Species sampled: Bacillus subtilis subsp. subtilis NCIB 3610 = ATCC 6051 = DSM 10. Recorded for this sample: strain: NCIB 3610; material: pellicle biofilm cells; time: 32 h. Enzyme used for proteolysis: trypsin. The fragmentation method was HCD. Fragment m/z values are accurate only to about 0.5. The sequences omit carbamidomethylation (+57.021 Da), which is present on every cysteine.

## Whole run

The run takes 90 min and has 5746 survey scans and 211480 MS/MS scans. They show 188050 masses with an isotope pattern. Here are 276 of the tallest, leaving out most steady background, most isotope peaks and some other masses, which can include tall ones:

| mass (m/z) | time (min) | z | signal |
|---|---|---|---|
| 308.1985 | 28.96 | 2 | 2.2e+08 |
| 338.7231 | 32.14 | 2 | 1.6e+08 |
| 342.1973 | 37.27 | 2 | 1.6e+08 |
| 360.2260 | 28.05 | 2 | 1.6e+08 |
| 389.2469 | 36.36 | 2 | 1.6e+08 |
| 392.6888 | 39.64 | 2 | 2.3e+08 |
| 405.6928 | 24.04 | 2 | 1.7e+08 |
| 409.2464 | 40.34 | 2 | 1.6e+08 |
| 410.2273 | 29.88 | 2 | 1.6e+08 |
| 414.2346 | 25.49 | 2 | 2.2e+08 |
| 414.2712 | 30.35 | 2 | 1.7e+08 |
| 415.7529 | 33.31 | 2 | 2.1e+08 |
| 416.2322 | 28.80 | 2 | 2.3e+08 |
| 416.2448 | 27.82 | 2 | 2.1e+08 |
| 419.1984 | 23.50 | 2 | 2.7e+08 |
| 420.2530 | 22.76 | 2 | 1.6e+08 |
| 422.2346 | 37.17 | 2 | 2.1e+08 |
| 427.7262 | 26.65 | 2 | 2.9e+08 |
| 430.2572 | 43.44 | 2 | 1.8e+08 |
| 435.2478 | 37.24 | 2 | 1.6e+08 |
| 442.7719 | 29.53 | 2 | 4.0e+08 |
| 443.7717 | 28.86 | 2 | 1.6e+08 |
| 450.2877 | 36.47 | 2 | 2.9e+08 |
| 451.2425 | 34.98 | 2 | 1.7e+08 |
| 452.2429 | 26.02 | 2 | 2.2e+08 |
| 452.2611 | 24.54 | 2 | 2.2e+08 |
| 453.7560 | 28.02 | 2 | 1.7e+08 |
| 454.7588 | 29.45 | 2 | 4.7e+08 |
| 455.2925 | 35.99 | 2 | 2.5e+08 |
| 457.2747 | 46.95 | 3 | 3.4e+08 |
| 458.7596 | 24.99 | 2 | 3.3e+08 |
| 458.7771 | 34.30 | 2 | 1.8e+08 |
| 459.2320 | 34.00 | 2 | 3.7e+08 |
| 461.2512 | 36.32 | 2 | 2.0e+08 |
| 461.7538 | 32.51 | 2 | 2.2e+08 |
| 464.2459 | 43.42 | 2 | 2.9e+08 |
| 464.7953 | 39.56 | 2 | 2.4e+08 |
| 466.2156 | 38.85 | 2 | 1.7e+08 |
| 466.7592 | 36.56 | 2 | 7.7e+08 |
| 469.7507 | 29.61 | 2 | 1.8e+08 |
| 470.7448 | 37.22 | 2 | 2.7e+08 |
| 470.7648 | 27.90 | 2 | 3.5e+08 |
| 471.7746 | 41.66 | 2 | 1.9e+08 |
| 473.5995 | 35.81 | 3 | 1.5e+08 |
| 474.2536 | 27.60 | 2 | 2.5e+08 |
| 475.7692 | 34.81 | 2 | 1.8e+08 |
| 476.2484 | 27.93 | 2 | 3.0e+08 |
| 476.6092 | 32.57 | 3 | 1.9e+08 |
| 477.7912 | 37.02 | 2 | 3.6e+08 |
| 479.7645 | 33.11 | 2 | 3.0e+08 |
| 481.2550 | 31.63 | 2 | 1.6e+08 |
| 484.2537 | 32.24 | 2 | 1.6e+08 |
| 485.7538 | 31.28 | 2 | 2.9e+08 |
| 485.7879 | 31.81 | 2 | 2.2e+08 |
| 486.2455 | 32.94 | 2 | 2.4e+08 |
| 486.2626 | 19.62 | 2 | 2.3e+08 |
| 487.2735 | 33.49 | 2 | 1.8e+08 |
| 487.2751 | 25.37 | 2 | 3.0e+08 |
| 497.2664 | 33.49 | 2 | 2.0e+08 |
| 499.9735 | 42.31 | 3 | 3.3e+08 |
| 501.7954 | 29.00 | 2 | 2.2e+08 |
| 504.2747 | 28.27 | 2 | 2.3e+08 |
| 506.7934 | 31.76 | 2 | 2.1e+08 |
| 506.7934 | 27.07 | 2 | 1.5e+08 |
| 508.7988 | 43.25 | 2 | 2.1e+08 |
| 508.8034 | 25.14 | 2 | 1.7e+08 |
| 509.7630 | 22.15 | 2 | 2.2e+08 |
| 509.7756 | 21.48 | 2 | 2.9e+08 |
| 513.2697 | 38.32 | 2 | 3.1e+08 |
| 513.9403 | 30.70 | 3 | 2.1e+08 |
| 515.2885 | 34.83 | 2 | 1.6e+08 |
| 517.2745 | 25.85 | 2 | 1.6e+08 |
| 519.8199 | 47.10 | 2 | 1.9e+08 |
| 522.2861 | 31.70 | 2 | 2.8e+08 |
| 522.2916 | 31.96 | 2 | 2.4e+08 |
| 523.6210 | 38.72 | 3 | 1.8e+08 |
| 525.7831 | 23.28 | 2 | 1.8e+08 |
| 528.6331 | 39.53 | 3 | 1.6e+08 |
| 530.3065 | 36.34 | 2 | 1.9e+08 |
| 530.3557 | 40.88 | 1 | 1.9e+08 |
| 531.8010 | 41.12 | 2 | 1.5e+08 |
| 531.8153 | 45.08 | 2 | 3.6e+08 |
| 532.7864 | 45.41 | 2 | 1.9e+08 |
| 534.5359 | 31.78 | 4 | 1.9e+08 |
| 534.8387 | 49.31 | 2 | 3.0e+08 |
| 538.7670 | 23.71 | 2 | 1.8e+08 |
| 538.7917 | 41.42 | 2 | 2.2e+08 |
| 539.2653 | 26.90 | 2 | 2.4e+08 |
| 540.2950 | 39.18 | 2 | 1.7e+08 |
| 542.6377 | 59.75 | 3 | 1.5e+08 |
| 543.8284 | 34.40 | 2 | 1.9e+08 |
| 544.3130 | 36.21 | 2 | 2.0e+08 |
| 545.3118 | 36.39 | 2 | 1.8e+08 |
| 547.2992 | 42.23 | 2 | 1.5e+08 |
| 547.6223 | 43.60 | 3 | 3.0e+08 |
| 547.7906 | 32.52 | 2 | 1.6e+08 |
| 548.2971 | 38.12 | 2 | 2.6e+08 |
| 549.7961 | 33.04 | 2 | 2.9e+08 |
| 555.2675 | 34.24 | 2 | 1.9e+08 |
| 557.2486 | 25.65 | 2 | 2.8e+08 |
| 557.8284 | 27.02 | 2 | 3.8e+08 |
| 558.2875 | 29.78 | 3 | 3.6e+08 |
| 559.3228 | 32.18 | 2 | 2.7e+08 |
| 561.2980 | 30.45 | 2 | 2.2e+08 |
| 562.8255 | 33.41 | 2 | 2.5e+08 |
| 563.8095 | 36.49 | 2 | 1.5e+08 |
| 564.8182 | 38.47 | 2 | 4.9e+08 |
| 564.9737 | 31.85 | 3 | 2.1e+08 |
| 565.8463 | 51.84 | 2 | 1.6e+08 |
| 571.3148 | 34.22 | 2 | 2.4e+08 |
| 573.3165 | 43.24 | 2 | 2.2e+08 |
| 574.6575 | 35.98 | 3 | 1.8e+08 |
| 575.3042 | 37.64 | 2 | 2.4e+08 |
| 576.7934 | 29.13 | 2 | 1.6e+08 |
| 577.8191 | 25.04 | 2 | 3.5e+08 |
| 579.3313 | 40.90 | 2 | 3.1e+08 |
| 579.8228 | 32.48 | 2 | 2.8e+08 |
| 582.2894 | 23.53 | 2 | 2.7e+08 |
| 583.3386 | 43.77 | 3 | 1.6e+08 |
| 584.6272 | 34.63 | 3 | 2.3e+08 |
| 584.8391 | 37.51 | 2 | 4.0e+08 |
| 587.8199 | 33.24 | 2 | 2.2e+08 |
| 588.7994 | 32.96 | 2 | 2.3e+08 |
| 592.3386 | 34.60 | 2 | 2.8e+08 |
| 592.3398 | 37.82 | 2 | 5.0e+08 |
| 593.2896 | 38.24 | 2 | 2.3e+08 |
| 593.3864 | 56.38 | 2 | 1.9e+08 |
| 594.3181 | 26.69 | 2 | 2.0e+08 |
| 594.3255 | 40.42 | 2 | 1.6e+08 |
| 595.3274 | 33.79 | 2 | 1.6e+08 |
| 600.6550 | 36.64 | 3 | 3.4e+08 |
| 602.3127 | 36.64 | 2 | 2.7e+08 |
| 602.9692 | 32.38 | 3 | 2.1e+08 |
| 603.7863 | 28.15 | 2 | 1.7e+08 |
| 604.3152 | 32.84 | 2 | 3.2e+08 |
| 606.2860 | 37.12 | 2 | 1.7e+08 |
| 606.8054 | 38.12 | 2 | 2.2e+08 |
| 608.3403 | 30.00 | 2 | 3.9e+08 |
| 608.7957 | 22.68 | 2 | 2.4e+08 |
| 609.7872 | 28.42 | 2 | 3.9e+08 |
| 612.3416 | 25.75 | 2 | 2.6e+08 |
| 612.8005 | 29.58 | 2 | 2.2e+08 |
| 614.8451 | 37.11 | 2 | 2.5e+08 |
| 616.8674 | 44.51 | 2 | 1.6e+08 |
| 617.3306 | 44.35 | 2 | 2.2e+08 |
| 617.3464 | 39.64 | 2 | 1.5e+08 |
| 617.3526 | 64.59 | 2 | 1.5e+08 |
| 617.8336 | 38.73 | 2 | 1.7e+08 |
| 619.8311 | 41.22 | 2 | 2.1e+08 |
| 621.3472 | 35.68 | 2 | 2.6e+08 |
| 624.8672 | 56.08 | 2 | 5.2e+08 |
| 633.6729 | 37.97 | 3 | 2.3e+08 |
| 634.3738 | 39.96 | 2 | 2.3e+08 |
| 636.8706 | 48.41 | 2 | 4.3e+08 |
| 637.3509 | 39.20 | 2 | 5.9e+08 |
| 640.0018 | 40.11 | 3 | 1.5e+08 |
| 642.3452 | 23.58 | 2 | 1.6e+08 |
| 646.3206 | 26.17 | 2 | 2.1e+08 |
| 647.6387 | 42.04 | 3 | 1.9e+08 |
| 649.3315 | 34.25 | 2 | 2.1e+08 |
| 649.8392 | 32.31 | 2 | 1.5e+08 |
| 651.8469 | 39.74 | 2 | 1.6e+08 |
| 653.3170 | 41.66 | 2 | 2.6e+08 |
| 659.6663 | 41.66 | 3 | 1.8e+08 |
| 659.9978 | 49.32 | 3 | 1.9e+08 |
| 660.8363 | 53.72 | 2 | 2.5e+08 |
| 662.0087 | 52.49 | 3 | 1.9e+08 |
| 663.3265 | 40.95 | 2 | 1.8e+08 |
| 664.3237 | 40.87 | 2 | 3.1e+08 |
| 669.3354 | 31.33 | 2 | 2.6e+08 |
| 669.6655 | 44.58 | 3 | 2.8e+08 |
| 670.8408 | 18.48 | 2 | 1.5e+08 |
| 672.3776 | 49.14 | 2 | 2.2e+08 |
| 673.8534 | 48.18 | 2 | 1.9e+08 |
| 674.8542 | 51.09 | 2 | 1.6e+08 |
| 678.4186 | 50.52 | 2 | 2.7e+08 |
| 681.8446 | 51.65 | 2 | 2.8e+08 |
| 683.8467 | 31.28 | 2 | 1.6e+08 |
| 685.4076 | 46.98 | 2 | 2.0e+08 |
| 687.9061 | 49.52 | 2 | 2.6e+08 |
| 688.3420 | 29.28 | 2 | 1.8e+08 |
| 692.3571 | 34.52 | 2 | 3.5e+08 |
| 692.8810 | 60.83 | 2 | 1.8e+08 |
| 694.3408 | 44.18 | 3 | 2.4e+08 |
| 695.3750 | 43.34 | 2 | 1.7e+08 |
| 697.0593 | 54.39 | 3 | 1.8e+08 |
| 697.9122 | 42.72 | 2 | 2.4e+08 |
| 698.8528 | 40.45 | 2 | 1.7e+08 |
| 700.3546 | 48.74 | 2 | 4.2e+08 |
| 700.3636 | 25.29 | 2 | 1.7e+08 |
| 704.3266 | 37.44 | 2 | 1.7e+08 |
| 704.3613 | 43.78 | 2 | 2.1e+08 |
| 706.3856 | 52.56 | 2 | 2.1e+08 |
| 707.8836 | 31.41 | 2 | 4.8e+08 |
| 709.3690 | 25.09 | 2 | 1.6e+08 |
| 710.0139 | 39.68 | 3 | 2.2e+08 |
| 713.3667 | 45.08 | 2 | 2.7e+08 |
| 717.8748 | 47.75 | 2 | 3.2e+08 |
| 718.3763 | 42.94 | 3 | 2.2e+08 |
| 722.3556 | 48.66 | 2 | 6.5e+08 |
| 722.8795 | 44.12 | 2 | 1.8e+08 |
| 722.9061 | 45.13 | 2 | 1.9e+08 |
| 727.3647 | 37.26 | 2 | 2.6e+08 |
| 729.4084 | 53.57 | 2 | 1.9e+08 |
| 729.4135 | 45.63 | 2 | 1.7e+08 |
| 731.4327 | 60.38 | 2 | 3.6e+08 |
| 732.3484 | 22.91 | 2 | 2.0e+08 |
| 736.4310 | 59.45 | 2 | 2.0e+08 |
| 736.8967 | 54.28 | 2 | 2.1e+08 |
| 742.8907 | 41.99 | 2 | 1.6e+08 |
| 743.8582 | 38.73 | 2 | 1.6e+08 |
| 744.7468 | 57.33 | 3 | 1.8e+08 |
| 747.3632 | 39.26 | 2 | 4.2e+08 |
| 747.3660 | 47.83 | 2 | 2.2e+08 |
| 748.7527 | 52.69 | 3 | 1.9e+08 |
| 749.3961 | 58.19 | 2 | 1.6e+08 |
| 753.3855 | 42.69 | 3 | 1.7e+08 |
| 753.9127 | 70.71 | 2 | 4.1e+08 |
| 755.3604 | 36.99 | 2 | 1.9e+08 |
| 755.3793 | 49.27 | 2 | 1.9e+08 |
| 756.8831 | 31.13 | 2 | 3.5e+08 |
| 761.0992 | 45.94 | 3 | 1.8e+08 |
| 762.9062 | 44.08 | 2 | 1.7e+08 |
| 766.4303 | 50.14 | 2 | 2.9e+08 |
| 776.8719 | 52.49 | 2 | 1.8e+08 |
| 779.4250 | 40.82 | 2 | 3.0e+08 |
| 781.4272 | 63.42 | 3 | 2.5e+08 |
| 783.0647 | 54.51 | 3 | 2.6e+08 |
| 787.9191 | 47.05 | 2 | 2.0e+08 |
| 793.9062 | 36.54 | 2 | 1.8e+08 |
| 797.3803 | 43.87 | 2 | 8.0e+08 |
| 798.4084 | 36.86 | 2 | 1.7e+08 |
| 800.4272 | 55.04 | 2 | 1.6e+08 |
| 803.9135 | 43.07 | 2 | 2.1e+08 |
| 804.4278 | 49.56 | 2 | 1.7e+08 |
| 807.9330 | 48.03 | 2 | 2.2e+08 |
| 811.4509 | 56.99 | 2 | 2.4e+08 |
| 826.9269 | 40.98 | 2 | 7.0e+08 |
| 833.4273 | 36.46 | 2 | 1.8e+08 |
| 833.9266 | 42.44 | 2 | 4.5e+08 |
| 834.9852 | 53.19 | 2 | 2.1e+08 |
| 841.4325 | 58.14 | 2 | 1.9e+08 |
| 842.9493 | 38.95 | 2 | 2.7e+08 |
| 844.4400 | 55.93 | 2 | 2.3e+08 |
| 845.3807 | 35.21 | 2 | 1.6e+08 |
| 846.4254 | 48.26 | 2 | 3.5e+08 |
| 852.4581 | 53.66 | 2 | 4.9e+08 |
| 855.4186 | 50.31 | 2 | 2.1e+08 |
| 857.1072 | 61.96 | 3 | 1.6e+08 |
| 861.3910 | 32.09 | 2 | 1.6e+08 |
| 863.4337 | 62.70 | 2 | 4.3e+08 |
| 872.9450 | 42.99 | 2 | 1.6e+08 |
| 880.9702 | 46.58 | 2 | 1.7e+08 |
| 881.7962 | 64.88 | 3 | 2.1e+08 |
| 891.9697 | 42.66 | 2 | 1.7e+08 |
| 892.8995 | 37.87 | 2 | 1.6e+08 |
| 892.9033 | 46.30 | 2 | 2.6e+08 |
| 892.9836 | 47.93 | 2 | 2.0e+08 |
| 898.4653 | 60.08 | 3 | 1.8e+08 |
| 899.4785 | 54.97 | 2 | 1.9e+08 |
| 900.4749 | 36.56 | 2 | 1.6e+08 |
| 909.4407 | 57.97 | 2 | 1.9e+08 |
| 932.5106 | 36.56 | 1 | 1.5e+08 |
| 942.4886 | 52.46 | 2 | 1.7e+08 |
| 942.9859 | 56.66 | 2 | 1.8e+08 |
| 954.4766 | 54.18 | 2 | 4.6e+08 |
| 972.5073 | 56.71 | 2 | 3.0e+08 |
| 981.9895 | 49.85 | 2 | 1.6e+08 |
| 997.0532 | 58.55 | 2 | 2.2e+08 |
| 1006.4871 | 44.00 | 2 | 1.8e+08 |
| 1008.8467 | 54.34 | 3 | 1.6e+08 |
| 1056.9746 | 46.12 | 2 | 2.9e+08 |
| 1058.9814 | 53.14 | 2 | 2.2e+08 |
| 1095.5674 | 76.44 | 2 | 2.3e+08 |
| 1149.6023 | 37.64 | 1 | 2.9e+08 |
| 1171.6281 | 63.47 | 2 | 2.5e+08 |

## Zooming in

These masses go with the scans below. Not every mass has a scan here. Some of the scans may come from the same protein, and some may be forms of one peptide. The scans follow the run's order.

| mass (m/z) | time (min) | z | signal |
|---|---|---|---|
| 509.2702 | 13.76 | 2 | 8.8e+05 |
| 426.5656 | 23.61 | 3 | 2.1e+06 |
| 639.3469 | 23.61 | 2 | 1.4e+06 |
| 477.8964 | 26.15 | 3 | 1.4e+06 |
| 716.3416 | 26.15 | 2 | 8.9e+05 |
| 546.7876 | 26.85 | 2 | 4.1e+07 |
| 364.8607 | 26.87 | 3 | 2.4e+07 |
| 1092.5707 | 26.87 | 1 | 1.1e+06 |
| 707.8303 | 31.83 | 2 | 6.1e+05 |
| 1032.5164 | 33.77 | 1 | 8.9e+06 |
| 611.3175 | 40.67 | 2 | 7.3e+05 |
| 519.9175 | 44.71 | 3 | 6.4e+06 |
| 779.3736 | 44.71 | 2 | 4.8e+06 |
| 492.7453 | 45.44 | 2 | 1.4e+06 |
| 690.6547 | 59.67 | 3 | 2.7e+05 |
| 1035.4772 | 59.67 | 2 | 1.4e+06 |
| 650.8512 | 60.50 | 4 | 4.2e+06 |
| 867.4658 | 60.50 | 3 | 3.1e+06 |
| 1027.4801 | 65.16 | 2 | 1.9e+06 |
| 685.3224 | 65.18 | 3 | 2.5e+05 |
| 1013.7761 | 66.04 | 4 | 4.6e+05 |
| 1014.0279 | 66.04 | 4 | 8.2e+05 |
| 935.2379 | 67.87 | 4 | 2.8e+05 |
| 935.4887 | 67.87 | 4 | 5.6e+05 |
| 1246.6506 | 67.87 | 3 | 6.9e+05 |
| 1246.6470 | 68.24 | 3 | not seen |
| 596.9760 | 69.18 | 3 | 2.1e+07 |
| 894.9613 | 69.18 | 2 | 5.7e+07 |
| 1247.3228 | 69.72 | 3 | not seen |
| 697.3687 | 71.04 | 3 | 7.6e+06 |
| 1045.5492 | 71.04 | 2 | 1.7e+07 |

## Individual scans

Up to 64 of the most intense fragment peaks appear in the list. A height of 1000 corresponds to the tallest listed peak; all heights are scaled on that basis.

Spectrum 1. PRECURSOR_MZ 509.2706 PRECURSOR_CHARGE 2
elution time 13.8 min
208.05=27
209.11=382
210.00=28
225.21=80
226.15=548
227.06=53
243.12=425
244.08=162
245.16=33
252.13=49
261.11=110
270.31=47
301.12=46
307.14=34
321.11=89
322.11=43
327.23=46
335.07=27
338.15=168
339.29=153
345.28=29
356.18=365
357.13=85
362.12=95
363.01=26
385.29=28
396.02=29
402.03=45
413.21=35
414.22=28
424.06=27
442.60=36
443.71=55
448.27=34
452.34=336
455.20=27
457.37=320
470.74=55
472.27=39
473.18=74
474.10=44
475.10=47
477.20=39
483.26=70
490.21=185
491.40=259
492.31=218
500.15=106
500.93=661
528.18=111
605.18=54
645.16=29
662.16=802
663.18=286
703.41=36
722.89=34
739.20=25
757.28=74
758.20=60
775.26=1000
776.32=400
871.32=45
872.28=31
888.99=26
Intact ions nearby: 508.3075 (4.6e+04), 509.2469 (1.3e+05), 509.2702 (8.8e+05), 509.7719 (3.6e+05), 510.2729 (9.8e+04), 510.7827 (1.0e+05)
Putative peptide: NKLGDQTNK (confident, 99%)
Annotated peaks: 775.26 = y7 | 662.16 = y6 | 226.15 = b2-NH3 | 243.12 = b2 | 776.32 = y7 iso1 | 356.18 = b3 | 452.34 = y8 2+ | 663.18 = y6 iso1 | 490.21 = y4 | 338.15 = b3-H2O | 528.18 = b5 | 261.11 = y2 | 500.15 = p-H2O 2+ | 362.12 = y3 | 357.13 = b3 iso1 | 473.18 = y4-NH3 | 605.18 = y5 | 871.32 = b8 | 472.27 = y4-H2O | 413.21 = b4 | 872.28 = b8 iso1 | 363.01 = y3 iso1

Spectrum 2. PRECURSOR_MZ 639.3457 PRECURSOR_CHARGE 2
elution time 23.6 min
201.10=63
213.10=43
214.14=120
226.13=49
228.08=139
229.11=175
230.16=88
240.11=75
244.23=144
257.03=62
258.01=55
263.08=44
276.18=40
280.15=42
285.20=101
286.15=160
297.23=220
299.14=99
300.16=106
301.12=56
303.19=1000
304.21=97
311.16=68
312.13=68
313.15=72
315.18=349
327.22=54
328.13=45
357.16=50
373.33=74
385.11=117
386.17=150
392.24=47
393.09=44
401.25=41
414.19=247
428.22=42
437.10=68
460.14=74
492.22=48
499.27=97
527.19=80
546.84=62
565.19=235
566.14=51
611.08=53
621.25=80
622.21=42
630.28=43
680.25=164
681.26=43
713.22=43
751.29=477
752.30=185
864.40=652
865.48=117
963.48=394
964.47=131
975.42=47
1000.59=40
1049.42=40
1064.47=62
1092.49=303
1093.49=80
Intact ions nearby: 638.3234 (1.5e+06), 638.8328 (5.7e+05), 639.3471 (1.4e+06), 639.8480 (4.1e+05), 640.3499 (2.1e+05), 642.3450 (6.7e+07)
Putative peptide: GKEVIADFDKR (confident, 99%)
Annotated peaks: 303.19 = y2 | 864.40 = y7 | 751.29 = y6 | 963.48 = y8 | 315.18 = b3 | 1092.49 = y9 | 414.19 = b4 | 565.19 = y4 | 297.23 = b3-H2O | 752.30 = y6 iso1 | 680.25 = y5 | 286.15 = y2-NH3 | 386.17 = a4 | 964.47 = y8 iso1 | 865.48 = y7 iso1 | 285.20 = y2-H2O | 499.27 = a5 | 1093.49 = y9 iso1 | 527.19 = b5 | 546.84 = y9 2+ | 566.14 = y4 iso1 | 975.42 = b9 | 681.26 = y5 iso1 | 630.28 = p-H2O 2+ | 713.22 = b7 | 401.25 = y3-NH3

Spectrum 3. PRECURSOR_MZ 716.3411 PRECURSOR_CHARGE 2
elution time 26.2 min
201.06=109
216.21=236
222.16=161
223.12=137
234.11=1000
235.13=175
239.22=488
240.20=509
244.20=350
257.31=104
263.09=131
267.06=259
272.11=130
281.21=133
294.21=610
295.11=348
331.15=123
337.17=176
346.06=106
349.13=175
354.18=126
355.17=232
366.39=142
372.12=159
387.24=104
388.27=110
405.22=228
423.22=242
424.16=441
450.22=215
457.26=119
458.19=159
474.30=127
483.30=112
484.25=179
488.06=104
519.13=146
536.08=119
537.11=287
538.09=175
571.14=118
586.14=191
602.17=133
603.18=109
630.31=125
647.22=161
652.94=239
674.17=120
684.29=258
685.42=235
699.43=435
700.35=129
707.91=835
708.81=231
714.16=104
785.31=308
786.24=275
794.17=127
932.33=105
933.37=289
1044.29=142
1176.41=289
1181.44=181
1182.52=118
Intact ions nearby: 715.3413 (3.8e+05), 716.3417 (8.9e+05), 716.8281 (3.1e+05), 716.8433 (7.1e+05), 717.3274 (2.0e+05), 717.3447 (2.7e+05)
Putative peptide: QKDQFTFSTDSK (confident, 99%)
Annotated peaks: 234.11 = y2 | 240.20 = b2-NH3 | 239.22 = b2-H2O | 785.31 = y7 | 537.11 = y5 | 684.29 = y6 | 355.17 = b3-NH3 | 450.22 = y4 | 1181.44 = b10-NH3 | 349.13 = y3 | 647.22 = b5 | 372.12 = b3 | 354.18 = b3-H2O | 630.31 = b5-NH3 | 331.15 = y3-H2O | 1182.52 = b10-NH3 iso1 | 932.33 = y8

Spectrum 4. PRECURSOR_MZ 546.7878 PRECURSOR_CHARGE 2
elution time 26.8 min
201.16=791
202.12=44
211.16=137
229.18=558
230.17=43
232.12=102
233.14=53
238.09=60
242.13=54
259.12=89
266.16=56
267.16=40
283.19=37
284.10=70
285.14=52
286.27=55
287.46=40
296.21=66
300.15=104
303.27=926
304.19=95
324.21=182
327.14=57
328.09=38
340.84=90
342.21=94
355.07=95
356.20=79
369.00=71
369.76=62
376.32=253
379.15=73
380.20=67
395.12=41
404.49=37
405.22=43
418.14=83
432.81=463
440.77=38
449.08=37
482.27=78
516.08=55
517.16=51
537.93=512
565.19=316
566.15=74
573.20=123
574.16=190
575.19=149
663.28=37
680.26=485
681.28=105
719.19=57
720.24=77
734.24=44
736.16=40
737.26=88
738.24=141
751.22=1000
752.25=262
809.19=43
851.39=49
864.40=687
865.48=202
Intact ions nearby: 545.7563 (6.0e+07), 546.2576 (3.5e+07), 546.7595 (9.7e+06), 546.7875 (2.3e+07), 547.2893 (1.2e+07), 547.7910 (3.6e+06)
Relative to scan 2, the neutral mass is about 185.12 Da lighter. The peaks in common include that scan's y2, y4, y5, y6 and y7. Shifted by that mass: that scan's b4 to 229.18 (b2 here), b5 to 342.21 (b3 here).
Putative peptide: EVIADFDKR (confident, 99%)
Annotated peaks: 751.22 = y6 | 303.27 = y2 | 201.16 = a2 | 864.40 = y7 | 229.18 = b2 | 537.93 = p-H2O 2+ | 680.26 = y5 | 432.81 = y7 2+ | 565.19 = y4 | 752.25 = y6 iso1 | 376.32 = y6 2+ | 865.48 = y7 iso1 | 324.21 = b3-H2O | 211.16 = b2-H2O | 681.28 = y5 iso1 | 342.21 = b3 | 340.84 = y5 2+ | 418.14 = y3 | 566.15 = y4 iso1 | 734.24 = y6-NH3 | 395.12 = b4-H2O | 663.28 = y5-NH3

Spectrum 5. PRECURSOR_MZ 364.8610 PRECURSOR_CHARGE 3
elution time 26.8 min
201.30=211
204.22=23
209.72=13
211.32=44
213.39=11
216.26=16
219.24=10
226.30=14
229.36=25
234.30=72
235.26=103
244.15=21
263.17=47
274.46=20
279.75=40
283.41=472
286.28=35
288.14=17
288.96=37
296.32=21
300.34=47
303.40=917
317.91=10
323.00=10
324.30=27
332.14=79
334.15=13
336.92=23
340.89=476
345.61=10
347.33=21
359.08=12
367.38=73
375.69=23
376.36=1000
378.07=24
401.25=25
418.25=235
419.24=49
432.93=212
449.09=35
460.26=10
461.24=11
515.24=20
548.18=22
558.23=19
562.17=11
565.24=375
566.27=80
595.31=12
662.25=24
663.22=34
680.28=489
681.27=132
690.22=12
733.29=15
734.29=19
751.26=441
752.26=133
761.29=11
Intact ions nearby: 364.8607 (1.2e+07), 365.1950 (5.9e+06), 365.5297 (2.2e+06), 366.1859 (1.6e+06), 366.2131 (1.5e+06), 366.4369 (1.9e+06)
Same neutral mass as scan 4, in a different charge state and at about the same time. The peaks in common include that scan's y2, y3, y4, y5, y5 2+, y6, y6 2+ and y7 2+.
Putative peptide: EVIADFDKR (confident, 99%)
Annotated peaks: 376.36 = y6 2+ | 303.40 = y2 | 680.28 = y5 | 340.89 = y5 2+ | 283.41 = y4 2+ | 751.26 = y6 | 565.24 = y4 | 418.25 = y3 | 432.93 = y7 2+ | 752.26 = y6 iso1 | 681.27 = y5 iso1 | 566.27 = y4 iso1 | 419.24 = y3 iso1

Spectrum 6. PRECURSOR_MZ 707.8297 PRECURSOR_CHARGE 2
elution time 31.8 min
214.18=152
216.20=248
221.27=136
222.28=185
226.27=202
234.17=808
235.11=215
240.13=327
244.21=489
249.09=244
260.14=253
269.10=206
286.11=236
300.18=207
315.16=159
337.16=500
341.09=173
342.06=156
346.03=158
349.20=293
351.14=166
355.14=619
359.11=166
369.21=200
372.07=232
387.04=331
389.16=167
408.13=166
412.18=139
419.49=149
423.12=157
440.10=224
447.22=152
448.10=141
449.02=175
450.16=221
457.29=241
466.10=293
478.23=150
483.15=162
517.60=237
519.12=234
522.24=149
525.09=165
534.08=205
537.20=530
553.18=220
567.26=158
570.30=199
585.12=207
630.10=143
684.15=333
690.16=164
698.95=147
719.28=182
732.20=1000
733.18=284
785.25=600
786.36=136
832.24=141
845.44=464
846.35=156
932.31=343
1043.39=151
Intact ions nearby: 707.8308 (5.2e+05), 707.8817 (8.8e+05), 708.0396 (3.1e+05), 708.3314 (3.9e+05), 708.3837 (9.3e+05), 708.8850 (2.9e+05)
Relative to scan 3, the neutral mass is about 17.02 Da lighter. Recurring here: scan 3's y2, y3, y4, y5, y6, y7 and y8. Moved by the same mass: scan 3's b3 to 355.14, b5 to 630.10.
Putative peptide: [Gln->pyro-Glu]-QKDQFTFSTDSK (confident, 99%)
Annotated peaks: 234.17 = y2 | 355.14 = b3 | 785.25 = y7 | 537.20 = y5 | 337.16 = b3-H2O | 932.31 = y8 | 684.15 = y6 | 240.13 = b2 | 466.10 = b4-NH3 | 349.20 = y3 | 450.16 = y4 | 483.15 = b4 | 1043.39 = y9-NH3 | 698.95 = p-H2O 2+ | 630.10 = b5 | 786.36 = y7 iso1

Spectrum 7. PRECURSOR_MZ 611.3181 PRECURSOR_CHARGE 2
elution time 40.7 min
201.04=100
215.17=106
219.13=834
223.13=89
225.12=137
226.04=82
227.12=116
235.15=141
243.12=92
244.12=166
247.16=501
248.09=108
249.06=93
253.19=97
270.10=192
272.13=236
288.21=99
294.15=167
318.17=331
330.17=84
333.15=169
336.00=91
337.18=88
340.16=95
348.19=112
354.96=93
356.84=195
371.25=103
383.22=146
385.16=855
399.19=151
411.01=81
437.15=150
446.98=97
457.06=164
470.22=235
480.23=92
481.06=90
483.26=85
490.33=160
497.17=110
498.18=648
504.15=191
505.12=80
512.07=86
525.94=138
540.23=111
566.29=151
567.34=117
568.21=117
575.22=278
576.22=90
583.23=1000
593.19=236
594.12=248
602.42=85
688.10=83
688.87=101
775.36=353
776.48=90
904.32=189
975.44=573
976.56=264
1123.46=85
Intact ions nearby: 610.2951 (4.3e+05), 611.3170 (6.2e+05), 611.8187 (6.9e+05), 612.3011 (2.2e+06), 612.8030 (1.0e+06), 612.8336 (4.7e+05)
Putative peptide: VFAESLAGNWK (confident, 99%)
Annotated peaks: 219.13 = a2 | 975.44 = y9 | 247.16 = b2 | 775.36 = y7 | 318.17 = b3 | 575.22 = y5 | 976.56 = y9 iso1 | 504.15 = y4 | 904.32 = y8 | 333.15 = y2 | 288.21 = y5 2+ | 576.22 = y5 iso1 | 776.48 = y7 iso1 | 602.42 = p-H2O 2+ | 505.12 = y4 iso1

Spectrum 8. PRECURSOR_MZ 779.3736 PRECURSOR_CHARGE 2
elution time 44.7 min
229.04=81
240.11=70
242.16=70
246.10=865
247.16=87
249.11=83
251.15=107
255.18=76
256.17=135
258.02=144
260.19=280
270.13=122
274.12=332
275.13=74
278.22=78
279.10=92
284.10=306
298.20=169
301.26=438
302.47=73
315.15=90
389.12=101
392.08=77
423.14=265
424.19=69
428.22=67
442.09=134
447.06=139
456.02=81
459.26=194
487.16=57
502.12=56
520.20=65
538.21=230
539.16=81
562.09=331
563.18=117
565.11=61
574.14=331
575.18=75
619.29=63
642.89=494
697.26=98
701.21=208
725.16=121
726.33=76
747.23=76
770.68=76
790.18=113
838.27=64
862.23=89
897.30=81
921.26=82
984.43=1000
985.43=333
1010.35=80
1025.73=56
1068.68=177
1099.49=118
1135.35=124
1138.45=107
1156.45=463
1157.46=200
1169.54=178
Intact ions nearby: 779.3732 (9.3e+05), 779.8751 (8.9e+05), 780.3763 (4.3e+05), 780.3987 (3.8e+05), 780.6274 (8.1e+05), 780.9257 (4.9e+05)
Putative peptide: SWKGDPWYDYLK (confident, 99%)
Annotated peaks: 984.43 = y7 | 246.10 = a2 | 642.89 = y10 2+ | 1156.45 = y9 | 985.43 = y7 iso1 | 274.12 = b2 | 574.14 = b5 | 260.19 = y2 | 423.14 = y3 | 538.21 = y4 | 701.21 = y5 | 1157.46 = y9 iso1 | 459.26 = b4 | 256.17 = b2-H2O | 442.09 = b4-NH3 | 1135.35 = b9 | 1099.49 = y8 | 1138.45 = y9-H2O | 539.16 = y4 iso1 | 575.18 = b5 iso1 | 242.16 = y2-H2O | 424.19 = y3 iso1 | 520.20 = y4-H2O

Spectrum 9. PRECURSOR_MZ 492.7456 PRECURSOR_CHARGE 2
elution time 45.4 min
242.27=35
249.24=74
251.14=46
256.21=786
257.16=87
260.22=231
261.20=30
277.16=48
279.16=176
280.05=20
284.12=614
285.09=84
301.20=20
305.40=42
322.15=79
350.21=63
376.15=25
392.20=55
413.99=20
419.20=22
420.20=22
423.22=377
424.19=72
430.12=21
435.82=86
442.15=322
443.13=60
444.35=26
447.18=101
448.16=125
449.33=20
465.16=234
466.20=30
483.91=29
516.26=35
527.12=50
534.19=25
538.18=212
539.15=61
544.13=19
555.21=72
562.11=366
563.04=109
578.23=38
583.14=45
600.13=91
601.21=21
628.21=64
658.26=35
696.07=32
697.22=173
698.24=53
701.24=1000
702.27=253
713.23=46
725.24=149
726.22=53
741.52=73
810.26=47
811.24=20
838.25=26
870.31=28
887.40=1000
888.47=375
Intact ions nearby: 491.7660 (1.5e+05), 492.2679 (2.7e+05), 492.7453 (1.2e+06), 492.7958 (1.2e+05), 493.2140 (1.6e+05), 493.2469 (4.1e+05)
Relative to scan 8, this peptide measures about 573.26 Da lighter. The peaks in common include that scan's y2, y3, y4 and y5. Shifted by that mass: scan 8's b9 to 562.11 (b4 here).
Putative peptide: PWYDYLK (confident, 99%)
Annotated peaks: 701.24 = y5 | 887.40 = y6 | 256.21 = a2 | 284.12 = b2 | 423.22 = y3 | 888.47 = y6 iso1 | 562.11 = b4 | 702.27 = y5 iso1 | 260.22 = y2 | 538.18 = y4 | 697.22 = a5 | 725.24 = b5 | 563.04 = b4 iso1 | 447.18 = b3 | 424.19 = y3 iso1 | 539.15 = y4 iso1 | 726.22 = b5 iso1 | 838.25 = b6 | 534.19 = a4 | 419.20 = a3 | 544.13 = b4-H2O

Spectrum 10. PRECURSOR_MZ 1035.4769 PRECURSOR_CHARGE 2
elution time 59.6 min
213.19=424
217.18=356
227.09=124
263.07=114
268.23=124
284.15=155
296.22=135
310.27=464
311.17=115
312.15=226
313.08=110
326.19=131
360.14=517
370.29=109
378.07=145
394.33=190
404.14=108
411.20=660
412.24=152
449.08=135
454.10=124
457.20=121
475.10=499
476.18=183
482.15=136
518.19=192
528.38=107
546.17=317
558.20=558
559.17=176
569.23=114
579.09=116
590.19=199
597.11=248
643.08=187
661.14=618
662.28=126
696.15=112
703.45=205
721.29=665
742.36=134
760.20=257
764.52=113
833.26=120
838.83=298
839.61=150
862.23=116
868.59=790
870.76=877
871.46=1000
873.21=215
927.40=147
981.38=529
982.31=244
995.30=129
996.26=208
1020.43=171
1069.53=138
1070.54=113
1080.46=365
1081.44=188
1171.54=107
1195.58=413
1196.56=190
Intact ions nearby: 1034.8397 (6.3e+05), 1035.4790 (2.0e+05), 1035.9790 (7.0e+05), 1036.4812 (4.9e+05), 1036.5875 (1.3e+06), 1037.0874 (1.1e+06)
Putative peptide: ESIPDM[Oxidation]DADVLFYFTYK (confident, 99%)
Annotated peaks: 870.76 = y14 2+ | 868.59 = y6 | 721.29 = y5 | 411.20 = y3 | 558.20 = y4 | 981.38 = y7 | 310.27 = y2 | 1195.58 = y9 | 1080.46 = y8 | 217.18 = b2 | 982.31 = y7 iso1 | 312.15 = b3-H2O | 1196.56 = y9 iso1 | 1081.44 = y8 iso1 | 559.17 = y4 iso1 | 412.24 = y3 iso1 | 927.40 = y15 2+

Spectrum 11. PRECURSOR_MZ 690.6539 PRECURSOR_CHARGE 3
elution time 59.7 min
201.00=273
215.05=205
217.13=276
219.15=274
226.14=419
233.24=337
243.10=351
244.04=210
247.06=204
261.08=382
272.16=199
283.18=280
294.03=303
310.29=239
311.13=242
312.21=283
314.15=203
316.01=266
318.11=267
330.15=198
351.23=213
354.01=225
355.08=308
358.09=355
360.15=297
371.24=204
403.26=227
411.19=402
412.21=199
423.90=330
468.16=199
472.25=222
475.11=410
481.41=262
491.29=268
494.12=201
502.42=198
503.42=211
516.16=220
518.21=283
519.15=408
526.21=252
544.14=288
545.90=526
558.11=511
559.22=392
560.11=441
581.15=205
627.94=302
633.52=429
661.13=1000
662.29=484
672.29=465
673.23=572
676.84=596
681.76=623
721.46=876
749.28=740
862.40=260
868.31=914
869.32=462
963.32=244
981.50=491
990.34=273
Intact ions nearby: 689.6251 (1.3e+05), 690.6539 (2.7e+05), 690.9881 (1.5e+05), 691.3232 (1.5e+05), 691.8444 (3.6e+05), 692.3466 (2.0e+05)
Same neutral mass as scan 10, at another charge and at about the same time. Shared peaks include scan 10's b2, y2, y3, y4, y5, y6 and y7.
Putative peptide: ESIPDM[Oxidation]DADVLFYFTYK (confident, 99%)
Annotated peaks: 868.31 = y6 | 721.46 = y5 | 558.11 = y4 | 981.50 = y7 | 869.32 = y6 iso1 | 411.19 = y3 | 312.21 = b3-H2O | 217.13 = b2 | 990.34 = b9 | 491.29 = y7 2+ | 310.29 = y2 | 330.15 = b3

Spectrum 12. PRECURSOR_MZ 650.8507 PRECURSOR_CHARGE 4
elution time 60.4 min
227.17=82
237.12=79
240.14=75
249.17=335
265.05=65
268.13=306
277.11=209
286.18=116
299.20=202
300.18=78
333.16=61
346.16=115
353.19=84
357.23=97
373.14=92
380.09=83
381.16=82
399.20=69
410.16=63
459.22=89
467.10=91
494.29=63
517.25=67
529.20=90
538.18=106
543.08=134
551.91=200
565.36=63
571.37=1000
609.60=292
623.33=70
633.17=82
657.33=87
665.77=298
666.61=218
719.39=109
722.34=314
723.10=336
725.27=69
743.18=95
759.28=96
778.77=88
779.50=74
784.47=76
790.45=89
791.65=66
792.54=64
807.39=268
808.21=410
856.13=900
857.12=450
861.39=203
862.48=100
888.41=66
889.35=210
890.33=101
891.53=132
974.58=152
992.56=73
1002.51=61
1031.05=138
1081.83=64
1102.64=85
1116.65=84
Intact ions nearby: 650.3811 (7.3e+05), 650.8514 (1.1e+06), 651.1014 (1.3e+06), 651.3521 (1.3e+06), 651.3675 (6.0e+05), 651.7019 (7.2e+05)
Putative peptide: IYYTDSFPGIILDQLGFKRPEK (confident, 99%)
Annotated peaks: 571.37 = y15 3+ | 856.13 = y15 2+ | 249.17 = a2 | 722.34 = y12 2+ | 665.77 = y11 2+ | 609.60 = y10 2+ | 807.39 = y14 2+ | 277.11 = b2 | 861.39 = y7 | 551.91 = y9 2+ | 974.58 = y8 | 1031.05 = y18 2+ | 862.48 = y7 iso1 | 743.18 = b6 | 373.14 = y3 | 529.20 = y4 | 778.77 = y13 2+ | 657.33 = y5 | 1102.64 = y9 | 725.27 = b6-H2O | 265.05 = y4 2+

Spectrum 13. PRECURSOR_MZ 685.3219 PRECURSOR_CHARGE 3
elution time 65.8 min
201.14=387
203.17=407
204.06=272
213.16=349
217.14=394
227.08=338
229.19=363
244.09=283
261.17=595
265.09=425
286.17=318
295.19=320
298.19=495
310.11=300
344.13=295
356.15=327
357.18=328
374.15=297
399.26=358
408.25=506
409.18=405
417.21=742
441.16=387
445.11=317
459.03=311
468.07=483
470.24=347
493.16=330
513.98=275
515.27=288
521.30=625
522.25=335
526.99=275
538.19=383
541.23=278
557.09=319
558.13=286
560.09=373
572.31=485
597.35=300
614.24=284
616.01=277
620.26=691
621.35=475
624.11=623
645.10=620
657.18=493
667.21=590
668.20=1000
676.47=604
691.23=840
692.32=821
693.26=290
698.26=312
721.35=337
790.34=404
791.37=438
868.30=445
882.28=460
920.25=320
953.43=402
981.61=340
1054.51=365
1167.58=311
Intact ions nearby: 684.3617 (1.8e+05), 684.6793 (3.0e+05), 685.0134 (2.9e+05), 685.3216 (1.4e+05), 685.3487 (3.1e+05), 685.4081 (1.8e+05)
Compared with scan 10, the neutral mass is about 16.00 Da lighter. The peaks in common include scan 10's b2, y2, y5, y6 and y7.
Putative peptide: ESIPDMDADVLFYFTYK (probable, 90%)
Annotated peaks: 691.23 = y11 2+ | 667.21 = b12 2+ | 868.30 = y6 | 217.14 = b2 | 981.61 = y7 | 721.35 = y5 | 310.11 = y2 | 541.23 = y4-NH3 or y8 2+

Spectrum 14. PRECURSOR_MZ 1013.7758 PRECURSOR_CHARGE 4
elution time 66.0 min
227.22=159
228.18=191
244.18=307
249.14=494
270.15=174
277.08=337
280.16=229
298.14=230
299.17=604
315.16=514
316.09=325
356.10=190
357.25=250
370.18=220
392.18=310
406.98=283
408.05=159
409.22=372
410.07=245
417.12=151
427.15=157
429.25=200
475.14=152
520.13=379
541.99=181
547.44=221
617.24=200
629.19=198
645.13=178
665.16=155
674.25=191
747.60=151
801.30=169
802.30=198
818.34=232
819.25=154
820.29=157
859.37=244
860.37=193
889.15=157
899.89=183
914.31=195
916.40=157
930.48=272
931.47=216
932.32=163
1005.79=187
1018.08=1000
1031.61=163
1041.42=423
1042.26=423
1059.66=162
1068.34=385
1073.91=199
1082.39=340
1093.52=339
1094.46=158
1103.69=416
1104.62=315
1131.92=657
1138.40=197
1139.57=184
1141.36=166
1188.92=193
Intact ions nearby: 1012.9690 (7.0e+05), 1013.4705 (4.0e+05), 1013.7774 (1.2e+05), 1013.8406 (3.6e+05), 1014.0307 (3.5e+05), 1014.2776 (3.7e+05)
Putative peptide: IYDQLNAIAPTVFAESLAGNWKDNLTLYANAVNKADK (probable, 90%)
Annotated peaks: 315.16 = y3-H2O | 249.14 = a2 | 1041.42 = y29 3+ | 1103.69 = y20 2+ | 1068.34 = y19 2+ | 520.13 = b4 | 1093.52 = y10 | 277.08 = b2 | 392.18 = b3 | 930.48 = y9 | 859.37 = y8 | 818.34 = b7 | 547.44 = y10 2+ | 674.25 = y6 | 801.30 = b7-NH3 | 1094.46 = y10 iso1 | 819.25 = b7 iso1

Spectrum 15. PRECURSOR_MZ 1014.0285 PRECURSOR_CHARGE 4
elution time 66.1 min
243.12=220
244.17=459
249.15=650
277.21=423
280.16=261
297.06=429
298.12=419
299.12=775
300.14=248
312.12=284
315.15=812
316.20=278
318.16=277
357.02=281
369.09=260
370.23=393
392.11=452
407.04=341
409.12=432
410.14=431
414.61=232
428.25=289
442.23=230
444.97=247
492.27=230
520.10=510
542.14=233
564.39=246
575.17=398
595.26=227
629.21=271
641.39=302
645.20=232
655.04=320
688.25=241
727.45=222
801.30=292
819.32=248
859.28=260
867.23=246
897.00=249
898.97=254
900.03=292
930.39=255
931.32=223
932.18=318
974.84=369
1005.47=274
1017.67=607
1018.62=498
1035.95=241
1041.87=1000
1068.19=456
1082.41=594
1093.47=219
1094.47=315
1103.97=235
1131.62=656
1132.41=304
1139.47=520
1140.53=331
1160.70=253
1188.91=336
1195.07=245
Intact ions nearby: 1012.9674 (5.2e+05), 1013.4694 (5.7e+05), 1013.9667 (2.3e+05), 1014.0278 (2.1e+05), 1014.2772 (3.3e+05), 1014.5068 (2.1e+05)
Putative peptide: IYDQLNAIAPTVFAESLAGNWKDNLTLYANAVNKADK with an M+1 precursor (likely, 70%); alternatively IYDQLN[Deamidated]AIAPTVFAESLAGNWKDNLTLYANAVNKADK (unlikely, 10%); alternatively IYDQLNAIAPTVFAESLAGN[Deamidated]WKDNLTLYANAVNKADK (unlikely, 5%)
The extra dalton could be deamidation or an isotope peak.
Annotated peaks (first sequence): 249.15 = a2 | 1017.67 = y28 3+ | 520.10 = b4 | 1068.19 = y19 2+ | 392.11 = b3 | 277.21 = b2 | 575.17 = y5 | 801.30 = b7-NH3 | 859.28 = y8 | 930.39 = y9 | 1035.95 = b20-H2O 2+ | 1103.97 = y20 2+ | 1093.47 = y10

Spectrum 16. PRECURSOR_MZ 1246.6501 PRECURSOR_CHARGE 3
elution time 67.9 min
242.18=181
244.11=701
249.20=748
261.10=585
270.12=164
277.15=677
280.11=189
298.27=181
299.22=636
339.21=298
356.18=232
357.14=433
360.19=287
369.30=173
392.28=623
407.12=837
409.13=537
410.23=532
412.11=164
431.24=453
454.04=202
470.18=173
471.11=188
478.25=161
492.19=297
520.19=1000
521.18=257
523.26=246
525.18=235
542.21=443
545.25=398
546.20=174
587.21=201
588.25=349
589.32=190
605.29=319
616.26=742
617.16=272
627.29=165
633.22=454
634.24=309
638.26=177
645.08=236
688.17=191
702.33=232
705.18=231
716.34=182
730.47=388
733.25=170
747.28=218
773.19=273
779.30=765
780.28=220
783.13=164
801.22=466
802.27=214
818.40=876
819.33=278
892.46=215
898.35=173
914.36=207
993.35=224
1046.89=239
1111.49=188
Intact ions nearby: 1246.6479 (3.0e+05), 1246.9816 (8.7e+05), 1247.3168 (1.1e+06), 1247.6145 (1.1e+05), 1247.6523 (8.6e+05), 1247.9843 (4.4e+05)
Against scan 14, this peptide measures about 314.15 Da lighter. Recurring here: that scan's b2, b3, b4 and b7. Moved by the same mass: that scan's y6 to 360.19 (y3 here), y8 to 545.25 (y5 here), y9 to 616.26 (y6 here), y10 to 779.30 (y7 here).
Putative peptide: IYDQLNAIAPTVFAESLAGNWKDNLTLYANAVNK (probable, 90%)
Annotated peaks: 520.19 = b4 | 818.40 = b7 | 779.30 = y7 | 249.20 = a2 | 616.26 = y6 | 277.15 = b2 | 392.28 = b3 | 261.10 = y2 | 633.22 = b5 | 431.24 = y4 | 545.25 = y5 | 492.19 = a4 | 360.19 = y3 | 819.33 = b7 iso1 | 617.16 = y6 iso1 | 521.18 = b4 iso1 | 993.35 = y9 | 780.28 = y7 iso1 | 747.28 = b6 | 892.46 = y8 | 1111.49 = y20 2+ | 546.20 = y5 iso1

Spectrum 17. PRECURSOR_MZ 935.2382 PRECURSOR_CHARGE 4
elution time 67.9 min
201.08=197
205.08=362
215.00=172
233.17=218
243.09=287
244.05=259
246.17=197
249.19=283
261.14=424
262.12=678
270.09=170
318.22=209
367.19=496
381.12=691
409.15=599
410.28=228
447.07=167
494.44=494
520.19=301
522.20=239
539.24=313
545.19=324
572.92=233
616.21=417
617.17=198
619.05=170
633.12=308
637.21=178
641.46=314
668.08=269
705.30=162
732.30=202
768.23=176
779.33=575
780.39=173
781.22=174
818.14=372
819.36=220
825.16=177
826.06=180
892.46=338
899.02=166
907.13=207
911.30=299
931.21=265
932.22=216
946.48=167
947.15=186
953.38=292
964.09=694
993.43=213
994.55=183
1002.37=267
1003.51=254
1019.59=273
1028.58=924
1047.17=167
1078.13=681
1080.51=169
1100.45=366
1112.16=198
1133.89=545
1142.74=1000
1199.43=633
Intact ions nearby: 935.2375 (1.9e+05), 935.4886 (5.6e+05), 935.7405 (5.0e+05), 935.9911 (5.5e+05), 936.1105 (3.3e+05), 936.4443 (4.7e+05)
Same neutral mass as scan 16, in a different charge state and at about the same time. The peaks in common include that scan's b5, b7, y2, y5, y6, y7, y8 and y9.
Putative peptide: IYDQLNAIAPTVFAESLAGNWKDNLTLYANAVNK (confident, 99%)
Annotated peaks: 779.33 = y7 | 261.14 = y2 | 616.21 = y6 | 818.14 = b7 | 892.46 = y8 | 545.19 = y5 | 633.12 = b5 | 520.19 = b4 | 243.09 = y2-H2O | 249.19 = a2 | 1002.37 = b9 | 993.43 = y9 | 732.30 = y13 2+ | 617.17 = y6 iso1 | 780.39 = y7 iso1 | 946.48 = y17 2+

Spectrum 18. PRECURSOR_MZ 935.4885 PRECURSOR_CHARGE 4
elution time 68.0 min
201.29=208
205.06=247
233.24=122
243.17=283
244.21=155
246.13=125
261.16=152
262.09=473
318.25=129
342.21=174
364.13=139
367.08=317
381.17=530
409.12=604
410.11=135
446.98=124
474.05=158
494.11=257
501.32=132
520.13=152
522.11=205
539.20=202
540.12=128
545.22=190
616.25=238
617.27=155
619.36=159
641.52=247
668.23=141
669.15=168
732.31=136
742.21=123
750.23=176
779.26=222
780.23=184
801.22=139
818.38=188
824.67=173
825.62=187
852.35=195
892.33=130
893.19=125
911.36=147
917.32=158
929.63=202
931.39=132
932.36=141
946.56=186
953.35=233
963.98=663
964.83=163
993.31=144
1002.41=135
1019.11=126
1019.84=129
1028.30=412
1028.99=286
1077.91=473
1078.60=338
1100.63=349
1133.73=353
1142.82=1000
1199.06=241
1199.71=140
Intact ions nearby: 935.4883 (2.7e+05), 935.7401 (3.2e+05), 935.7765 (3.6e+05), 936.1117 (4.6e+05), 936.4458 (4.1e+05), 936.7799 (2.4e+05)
Putative peptide: IYDQLNAIAPTVFAESLAGNWKDNLTLYANAVNK with an M+1 precursor (probable, 85%)
Annotated peaks: 243.17 = y2-H2O | 616.25 = y6 | 779.26 = y7 | 545.22 = y5 | 818.38 = b7 | 825.62 = y14 2+ | 946.56 = y17 2+ | 342.21 = y3-H2O | 261.16 = y2 | 520.13 = b4 | 364.13 = a3 | 1002.41 = b9 | 931.39 = b8 | 892.33 = y8 | 446.98 = y8 2+

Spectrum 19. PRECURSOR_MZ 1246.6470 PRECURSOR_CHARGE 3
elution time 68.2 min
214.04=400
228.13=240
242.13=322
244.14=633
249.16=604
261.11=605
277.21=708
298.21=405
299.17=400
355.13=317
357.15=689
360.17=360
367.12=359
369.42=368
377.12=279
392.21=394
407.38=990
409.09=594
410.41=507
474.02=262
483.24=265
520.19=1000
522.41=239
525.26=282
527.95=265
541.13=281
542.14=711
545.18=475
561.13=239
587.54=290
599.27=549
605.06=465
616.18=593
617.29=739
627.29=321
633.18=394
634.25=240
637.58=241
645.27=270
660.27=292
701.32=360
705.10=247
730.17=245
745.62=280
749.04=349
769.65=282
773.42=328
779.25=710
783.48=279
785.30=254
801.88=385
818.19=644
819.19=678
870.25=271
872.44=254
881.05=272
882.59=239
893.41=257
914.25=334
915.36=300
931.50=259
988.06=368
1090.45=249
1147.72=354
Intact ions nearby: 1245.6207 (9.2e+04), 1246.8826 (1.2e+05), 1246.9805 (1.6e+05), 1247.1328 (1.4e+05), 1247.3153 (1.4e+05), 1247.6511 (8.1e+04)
Same neutral mass as scan 17, at another charge and at about the same time. Shared peaks include scan 17's b4, b5, b7, y2, y5, y6 and y7.
Putative peptide: IYDQLNAIAPTVFAESLAGNWKDNLTLYANAVNK (probable, 90%)
Annotated peaks: 520.19 = b4 | 779.25 = y7 | 277.21 = b2 | 818.19 = b7 | 261.11 = y2 | 249.16 = a2 | 616.18 = y6 | 545.18 = y5 | 392.21 = b3 | 633.18 = b5 | 988.06 = b19 2+ | 360.17 = y3 | 931.50 = b8 | 730.17 = b6-NH3 | 882.59 = y15 2+

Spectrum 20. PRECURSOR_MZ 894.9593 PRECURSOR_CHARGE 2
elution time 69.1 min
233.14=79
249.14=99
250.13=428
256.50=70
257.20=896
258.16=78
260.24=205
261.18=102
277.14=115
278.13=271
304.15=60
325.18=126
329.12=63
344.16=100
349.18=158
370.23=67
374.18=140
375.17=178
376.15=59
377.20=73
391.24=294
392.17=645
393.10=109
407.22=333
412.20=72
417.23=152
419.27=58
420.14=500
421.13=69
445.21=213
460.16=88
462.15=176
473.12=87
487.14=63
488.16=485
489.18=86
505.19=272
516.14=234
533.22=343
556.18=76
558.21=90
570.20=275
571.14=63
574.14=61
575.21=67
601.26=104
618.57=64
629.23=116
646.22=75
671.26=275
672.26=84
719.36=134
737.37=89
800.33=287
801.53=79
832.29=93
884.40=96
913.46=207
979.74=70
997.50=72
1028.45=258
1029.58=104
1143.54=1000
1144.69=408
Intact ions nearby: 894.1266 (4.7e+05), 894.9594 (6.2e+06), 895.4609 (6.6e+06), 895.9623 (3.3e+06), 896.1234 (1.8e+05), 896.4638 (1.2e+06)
Putative peptide: AANYLLDDIETYFLK (confident, 99%)
Annotated peaks: 1143.54 = y9 | 257.20 = b3 | 392.17 = a4 | 420.14 = b4 | 1144.69 = y9 iso1 | 533.22 = b5 | 407.22 = y3 | 800.33 = y6 | 671.26 = y5 | 570.20 = y4 | 505.19 = a5 | 1028.45 = y8 | 516.14 = b5-NH3 | 913.46 = y7 | 260.24 = y2 | 629.23 = b6-NH3 | 1029.58 = y8 iso1 | 672.26 = y5 iso1 | 646.22 = b6 | 421.13 = b4 iso1 | 571.14 = y4 iso1

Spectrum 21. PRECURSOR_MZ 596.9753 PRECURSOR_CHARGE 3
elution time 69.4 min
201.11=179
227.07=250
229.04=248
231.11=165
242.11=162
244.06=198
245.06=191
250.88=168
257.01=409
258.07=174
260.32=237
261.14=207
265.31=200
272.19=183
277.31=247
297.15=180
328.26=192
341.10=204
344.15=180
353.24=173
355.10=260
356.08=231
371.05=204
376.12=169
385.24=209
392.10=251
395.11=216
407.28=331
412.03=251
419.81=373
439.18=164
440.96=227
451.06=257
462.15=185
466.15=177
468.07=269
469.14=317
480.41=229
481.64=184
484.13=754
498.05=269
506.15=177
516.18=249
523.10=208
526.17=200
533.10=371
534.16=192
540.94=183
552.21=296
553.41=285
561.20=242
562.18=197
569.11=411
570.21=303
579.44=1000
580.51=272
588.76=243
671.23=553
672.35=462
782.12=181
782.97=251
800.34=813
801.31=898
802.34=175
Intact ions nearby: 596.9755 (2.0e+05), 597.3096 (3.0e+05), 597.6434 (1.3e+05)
Same neutral mass as scan 20, at another charge and at about the same time. Recurring here: scan 20's b3, b5, y3, y4, y5 and y6.
Putative peptide: AANYLLDDIETYFLK (confident, 99%)
Annotated peaks: 800.34 = y6 | 671.23 = y5 | 257.01 = b3 | 533.10 = b5 | 407.28 = y3 | 570.21 = y4 | 552.21 = y4-H2O | 516.18 = b5-NH3 | 229.04 = a3 | 242.11 = y2-H2O

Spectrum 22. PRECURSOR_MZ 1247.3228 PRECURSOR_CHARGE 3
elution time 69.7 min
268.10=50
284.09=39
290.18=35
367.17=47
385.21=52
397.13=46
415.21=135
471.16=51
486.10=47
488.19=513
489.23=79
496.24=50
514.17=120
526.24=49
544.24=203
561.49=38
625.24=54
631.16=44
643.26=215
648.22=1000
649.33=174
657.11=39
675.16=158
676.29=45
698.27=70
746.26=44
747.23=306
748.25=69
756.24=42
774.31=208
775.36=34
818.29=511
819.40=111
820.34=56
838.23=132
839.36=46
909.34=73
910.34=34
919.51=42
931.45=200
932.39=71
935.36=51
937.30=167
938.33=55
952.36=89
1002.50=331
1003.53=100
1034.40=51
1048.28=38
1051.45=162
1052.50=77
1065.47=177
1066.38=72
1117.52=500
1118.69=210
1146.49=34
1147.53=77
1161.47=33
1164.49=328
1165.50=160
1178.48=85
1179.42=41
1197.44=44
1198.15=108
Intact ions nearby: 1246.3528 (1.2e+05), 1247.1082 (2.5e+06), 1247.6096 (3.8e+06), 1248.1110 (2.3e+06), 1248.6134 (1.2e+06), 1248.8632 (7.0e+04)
Putative peptide: unassigned

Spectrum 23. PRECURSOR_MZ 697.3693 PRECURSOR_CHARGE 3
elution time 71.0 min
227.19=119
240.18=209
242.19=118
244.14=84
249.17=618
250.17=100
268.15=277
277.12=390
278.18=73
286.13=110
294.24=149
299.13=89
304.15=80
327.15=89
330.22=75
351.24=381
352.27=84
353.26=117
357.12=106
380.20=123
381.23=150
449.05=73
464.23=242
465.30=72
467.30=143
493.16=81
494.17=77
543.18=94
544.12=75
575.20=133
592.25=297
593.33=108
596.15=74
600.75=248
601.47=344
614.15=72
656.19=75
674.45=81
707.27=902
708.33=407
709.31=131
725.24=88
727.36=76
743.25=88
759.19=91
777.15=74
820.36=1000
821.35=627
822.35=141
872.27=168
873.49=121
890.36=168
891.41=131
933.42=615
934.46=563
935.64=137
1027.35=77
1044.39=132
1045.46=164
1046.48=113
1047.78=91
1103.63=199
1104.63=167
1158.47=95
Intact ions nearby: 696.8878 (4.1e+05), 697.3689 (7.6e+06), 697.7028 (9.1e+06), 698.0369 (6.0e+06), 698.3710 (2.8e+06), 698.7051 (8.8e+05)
Against scan 12, this peptide measures about 510.29 Da lighter. Recurring here: scan 12's b2 and b6. Moved by the same mass, divided by the ion's charge: that scan's y7 to 351.24 (y3 here), y8 to 464.23 (y4 here), y9 to 592.25 (y5 here), y12 2+ to 467.30 (y8 2+ here), y15 2+ to 600.75 (y11 2+ here).
Putative peptide: IYYTDSFPGIILDQLGFK (confident, 99%)
Annotated peaks: 820.36 = y7 | 707.27 = y6 | 821.35 = y7 iso1 | 249.17 = a2 | 933.42 = y8 | 708.33 = y6 iso1 | 277.12 = b2 | 351.24 = y3 | 592.25 = y5 | 600.75 = y11 2+ | 464.23 = y4 | 1103.63 = y10 | 872.27 = b7-H2O | 890.36 = b7 | 1104.63 = y10 iso1 | 294.24 = y2 | 467.30 = y8 2+ | 575.20 = y5-NH3 | 1044.39 = b9 | 593.33 = y5 iso1 | 725.24 = b6-H2O | 743.25 = b6 | 352.27 = y3 iso1 | 674.45 = y12 2+ | 656.19 = b5 | 465.30 = y4 iso1

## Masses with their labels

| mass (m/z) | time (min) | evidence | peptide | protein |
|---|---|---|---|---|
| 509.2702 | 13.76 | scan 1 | NKLGDQTNK | yfiY |
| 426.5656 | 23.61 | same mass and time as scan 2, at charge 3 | GKEVIADFDKR | yfiY |
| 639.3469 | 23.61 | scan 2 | GKEVIADFDKR | yfiY |
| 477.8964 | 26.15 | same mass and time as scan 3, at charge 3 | QKDQFTFSTDSK | yfiY |
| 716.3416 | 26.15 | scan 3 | QKDQFTFSTDSK | yfiY |
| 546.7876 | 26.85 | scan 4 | EVIADFDKR | yfiY |
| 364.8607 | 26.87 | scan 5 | EVIADFDKR | yfiY |
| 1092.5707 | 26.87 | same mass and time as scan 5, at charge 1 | EVIADFDKR | yfiY |
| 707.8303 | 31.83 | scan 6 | [Gln->pyro-Glu]-QKDQFTFSTDSK | yfiY |
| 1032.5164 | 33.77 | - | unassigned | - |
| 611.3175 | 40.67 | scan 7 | VFAESLAGNWK | yfiY |
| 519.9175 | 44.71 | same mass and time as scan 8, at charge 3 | SWKGDPWYDYLK | yfiY |
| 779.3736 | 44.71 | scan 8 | SWKGDPWYDYLK | yfiY |
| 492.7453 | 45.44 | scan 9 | PWYDYLK | yfiY |
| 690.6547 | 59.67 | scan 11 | ESIPDM[Oxidation]DADVLFYFTYK | yfiY |
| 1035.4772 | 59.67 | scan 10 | ESIPDM[Oxidation]DADVLFYFTYK | yfiY |
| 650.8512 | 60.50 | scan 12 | IYYTDSFPGIILDQLGFKRPEK | yfiY |
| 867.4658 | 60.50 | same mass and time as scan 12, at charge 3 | IYYTDSFPGIILDQLGFKRPEK | yfiY |
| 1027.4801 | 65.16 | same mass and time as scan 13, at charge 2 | ESIPDMDADVLFYFTYK | yfiY |
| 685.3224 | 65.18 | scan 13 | ESIPDMDADVLFYFTYK | yfiY |
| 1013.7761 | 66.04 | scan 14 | IYDQLNAIAPTVFAESLAGNWKDNLTLYANAVNKADK | yfiY |
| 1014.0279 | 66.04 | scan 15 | IYDQLNAIAPTVFAESLAGNWKDNLTLYANAVNKADK with an M+1 precursor (uncertain) | yfiY |
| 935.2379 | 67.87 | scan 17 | IYDQLNAIAPTVFAESLAGNWKDNLTLYANAVNK | yfiY |
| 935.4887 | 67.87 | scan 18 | IYDQLNAIAPTVFAESLAGNWKDNLTLYANAVNK with an M+1 precursor | yfiY |
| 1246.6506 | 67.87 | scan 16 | IYDQLNAIAPTVFAESLAGNWKDNLTLYANAVNK | yfiY |
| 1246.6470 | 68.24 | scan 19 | IYDQLNAIAPTVFAESLAGNWKDNLTLYANAVNK | yfiY |
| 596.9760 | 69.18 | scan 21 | AANYLLDDIETYFLK | yfiY |
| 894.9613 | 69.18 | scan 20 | AANYLLDDIETYFLK | yfiY |
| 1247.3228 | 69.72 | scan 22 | unassigned | - |
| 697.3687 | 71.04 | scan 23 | IYYTDSFPGIILDQLGFK | yfiY |
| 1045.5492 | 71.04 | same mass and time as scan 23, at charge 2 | IYYTDSFPGIILDQLGFK | yfiY |

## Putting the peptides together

- Scans 1, 2, 3, 4, 5, 6, 7, 8, 9, 10, 11, 12, 13, 14, 15, 16, 17, 18, 19, 20, 21 and 23: 13 peptides of Probable siderophore-binding lipoprotein YfiY (yfiY, O31567). These scans cover residues 81-92, 130-177, 183-191, 205-226, 234-262 and 309-323 of its 325 residues.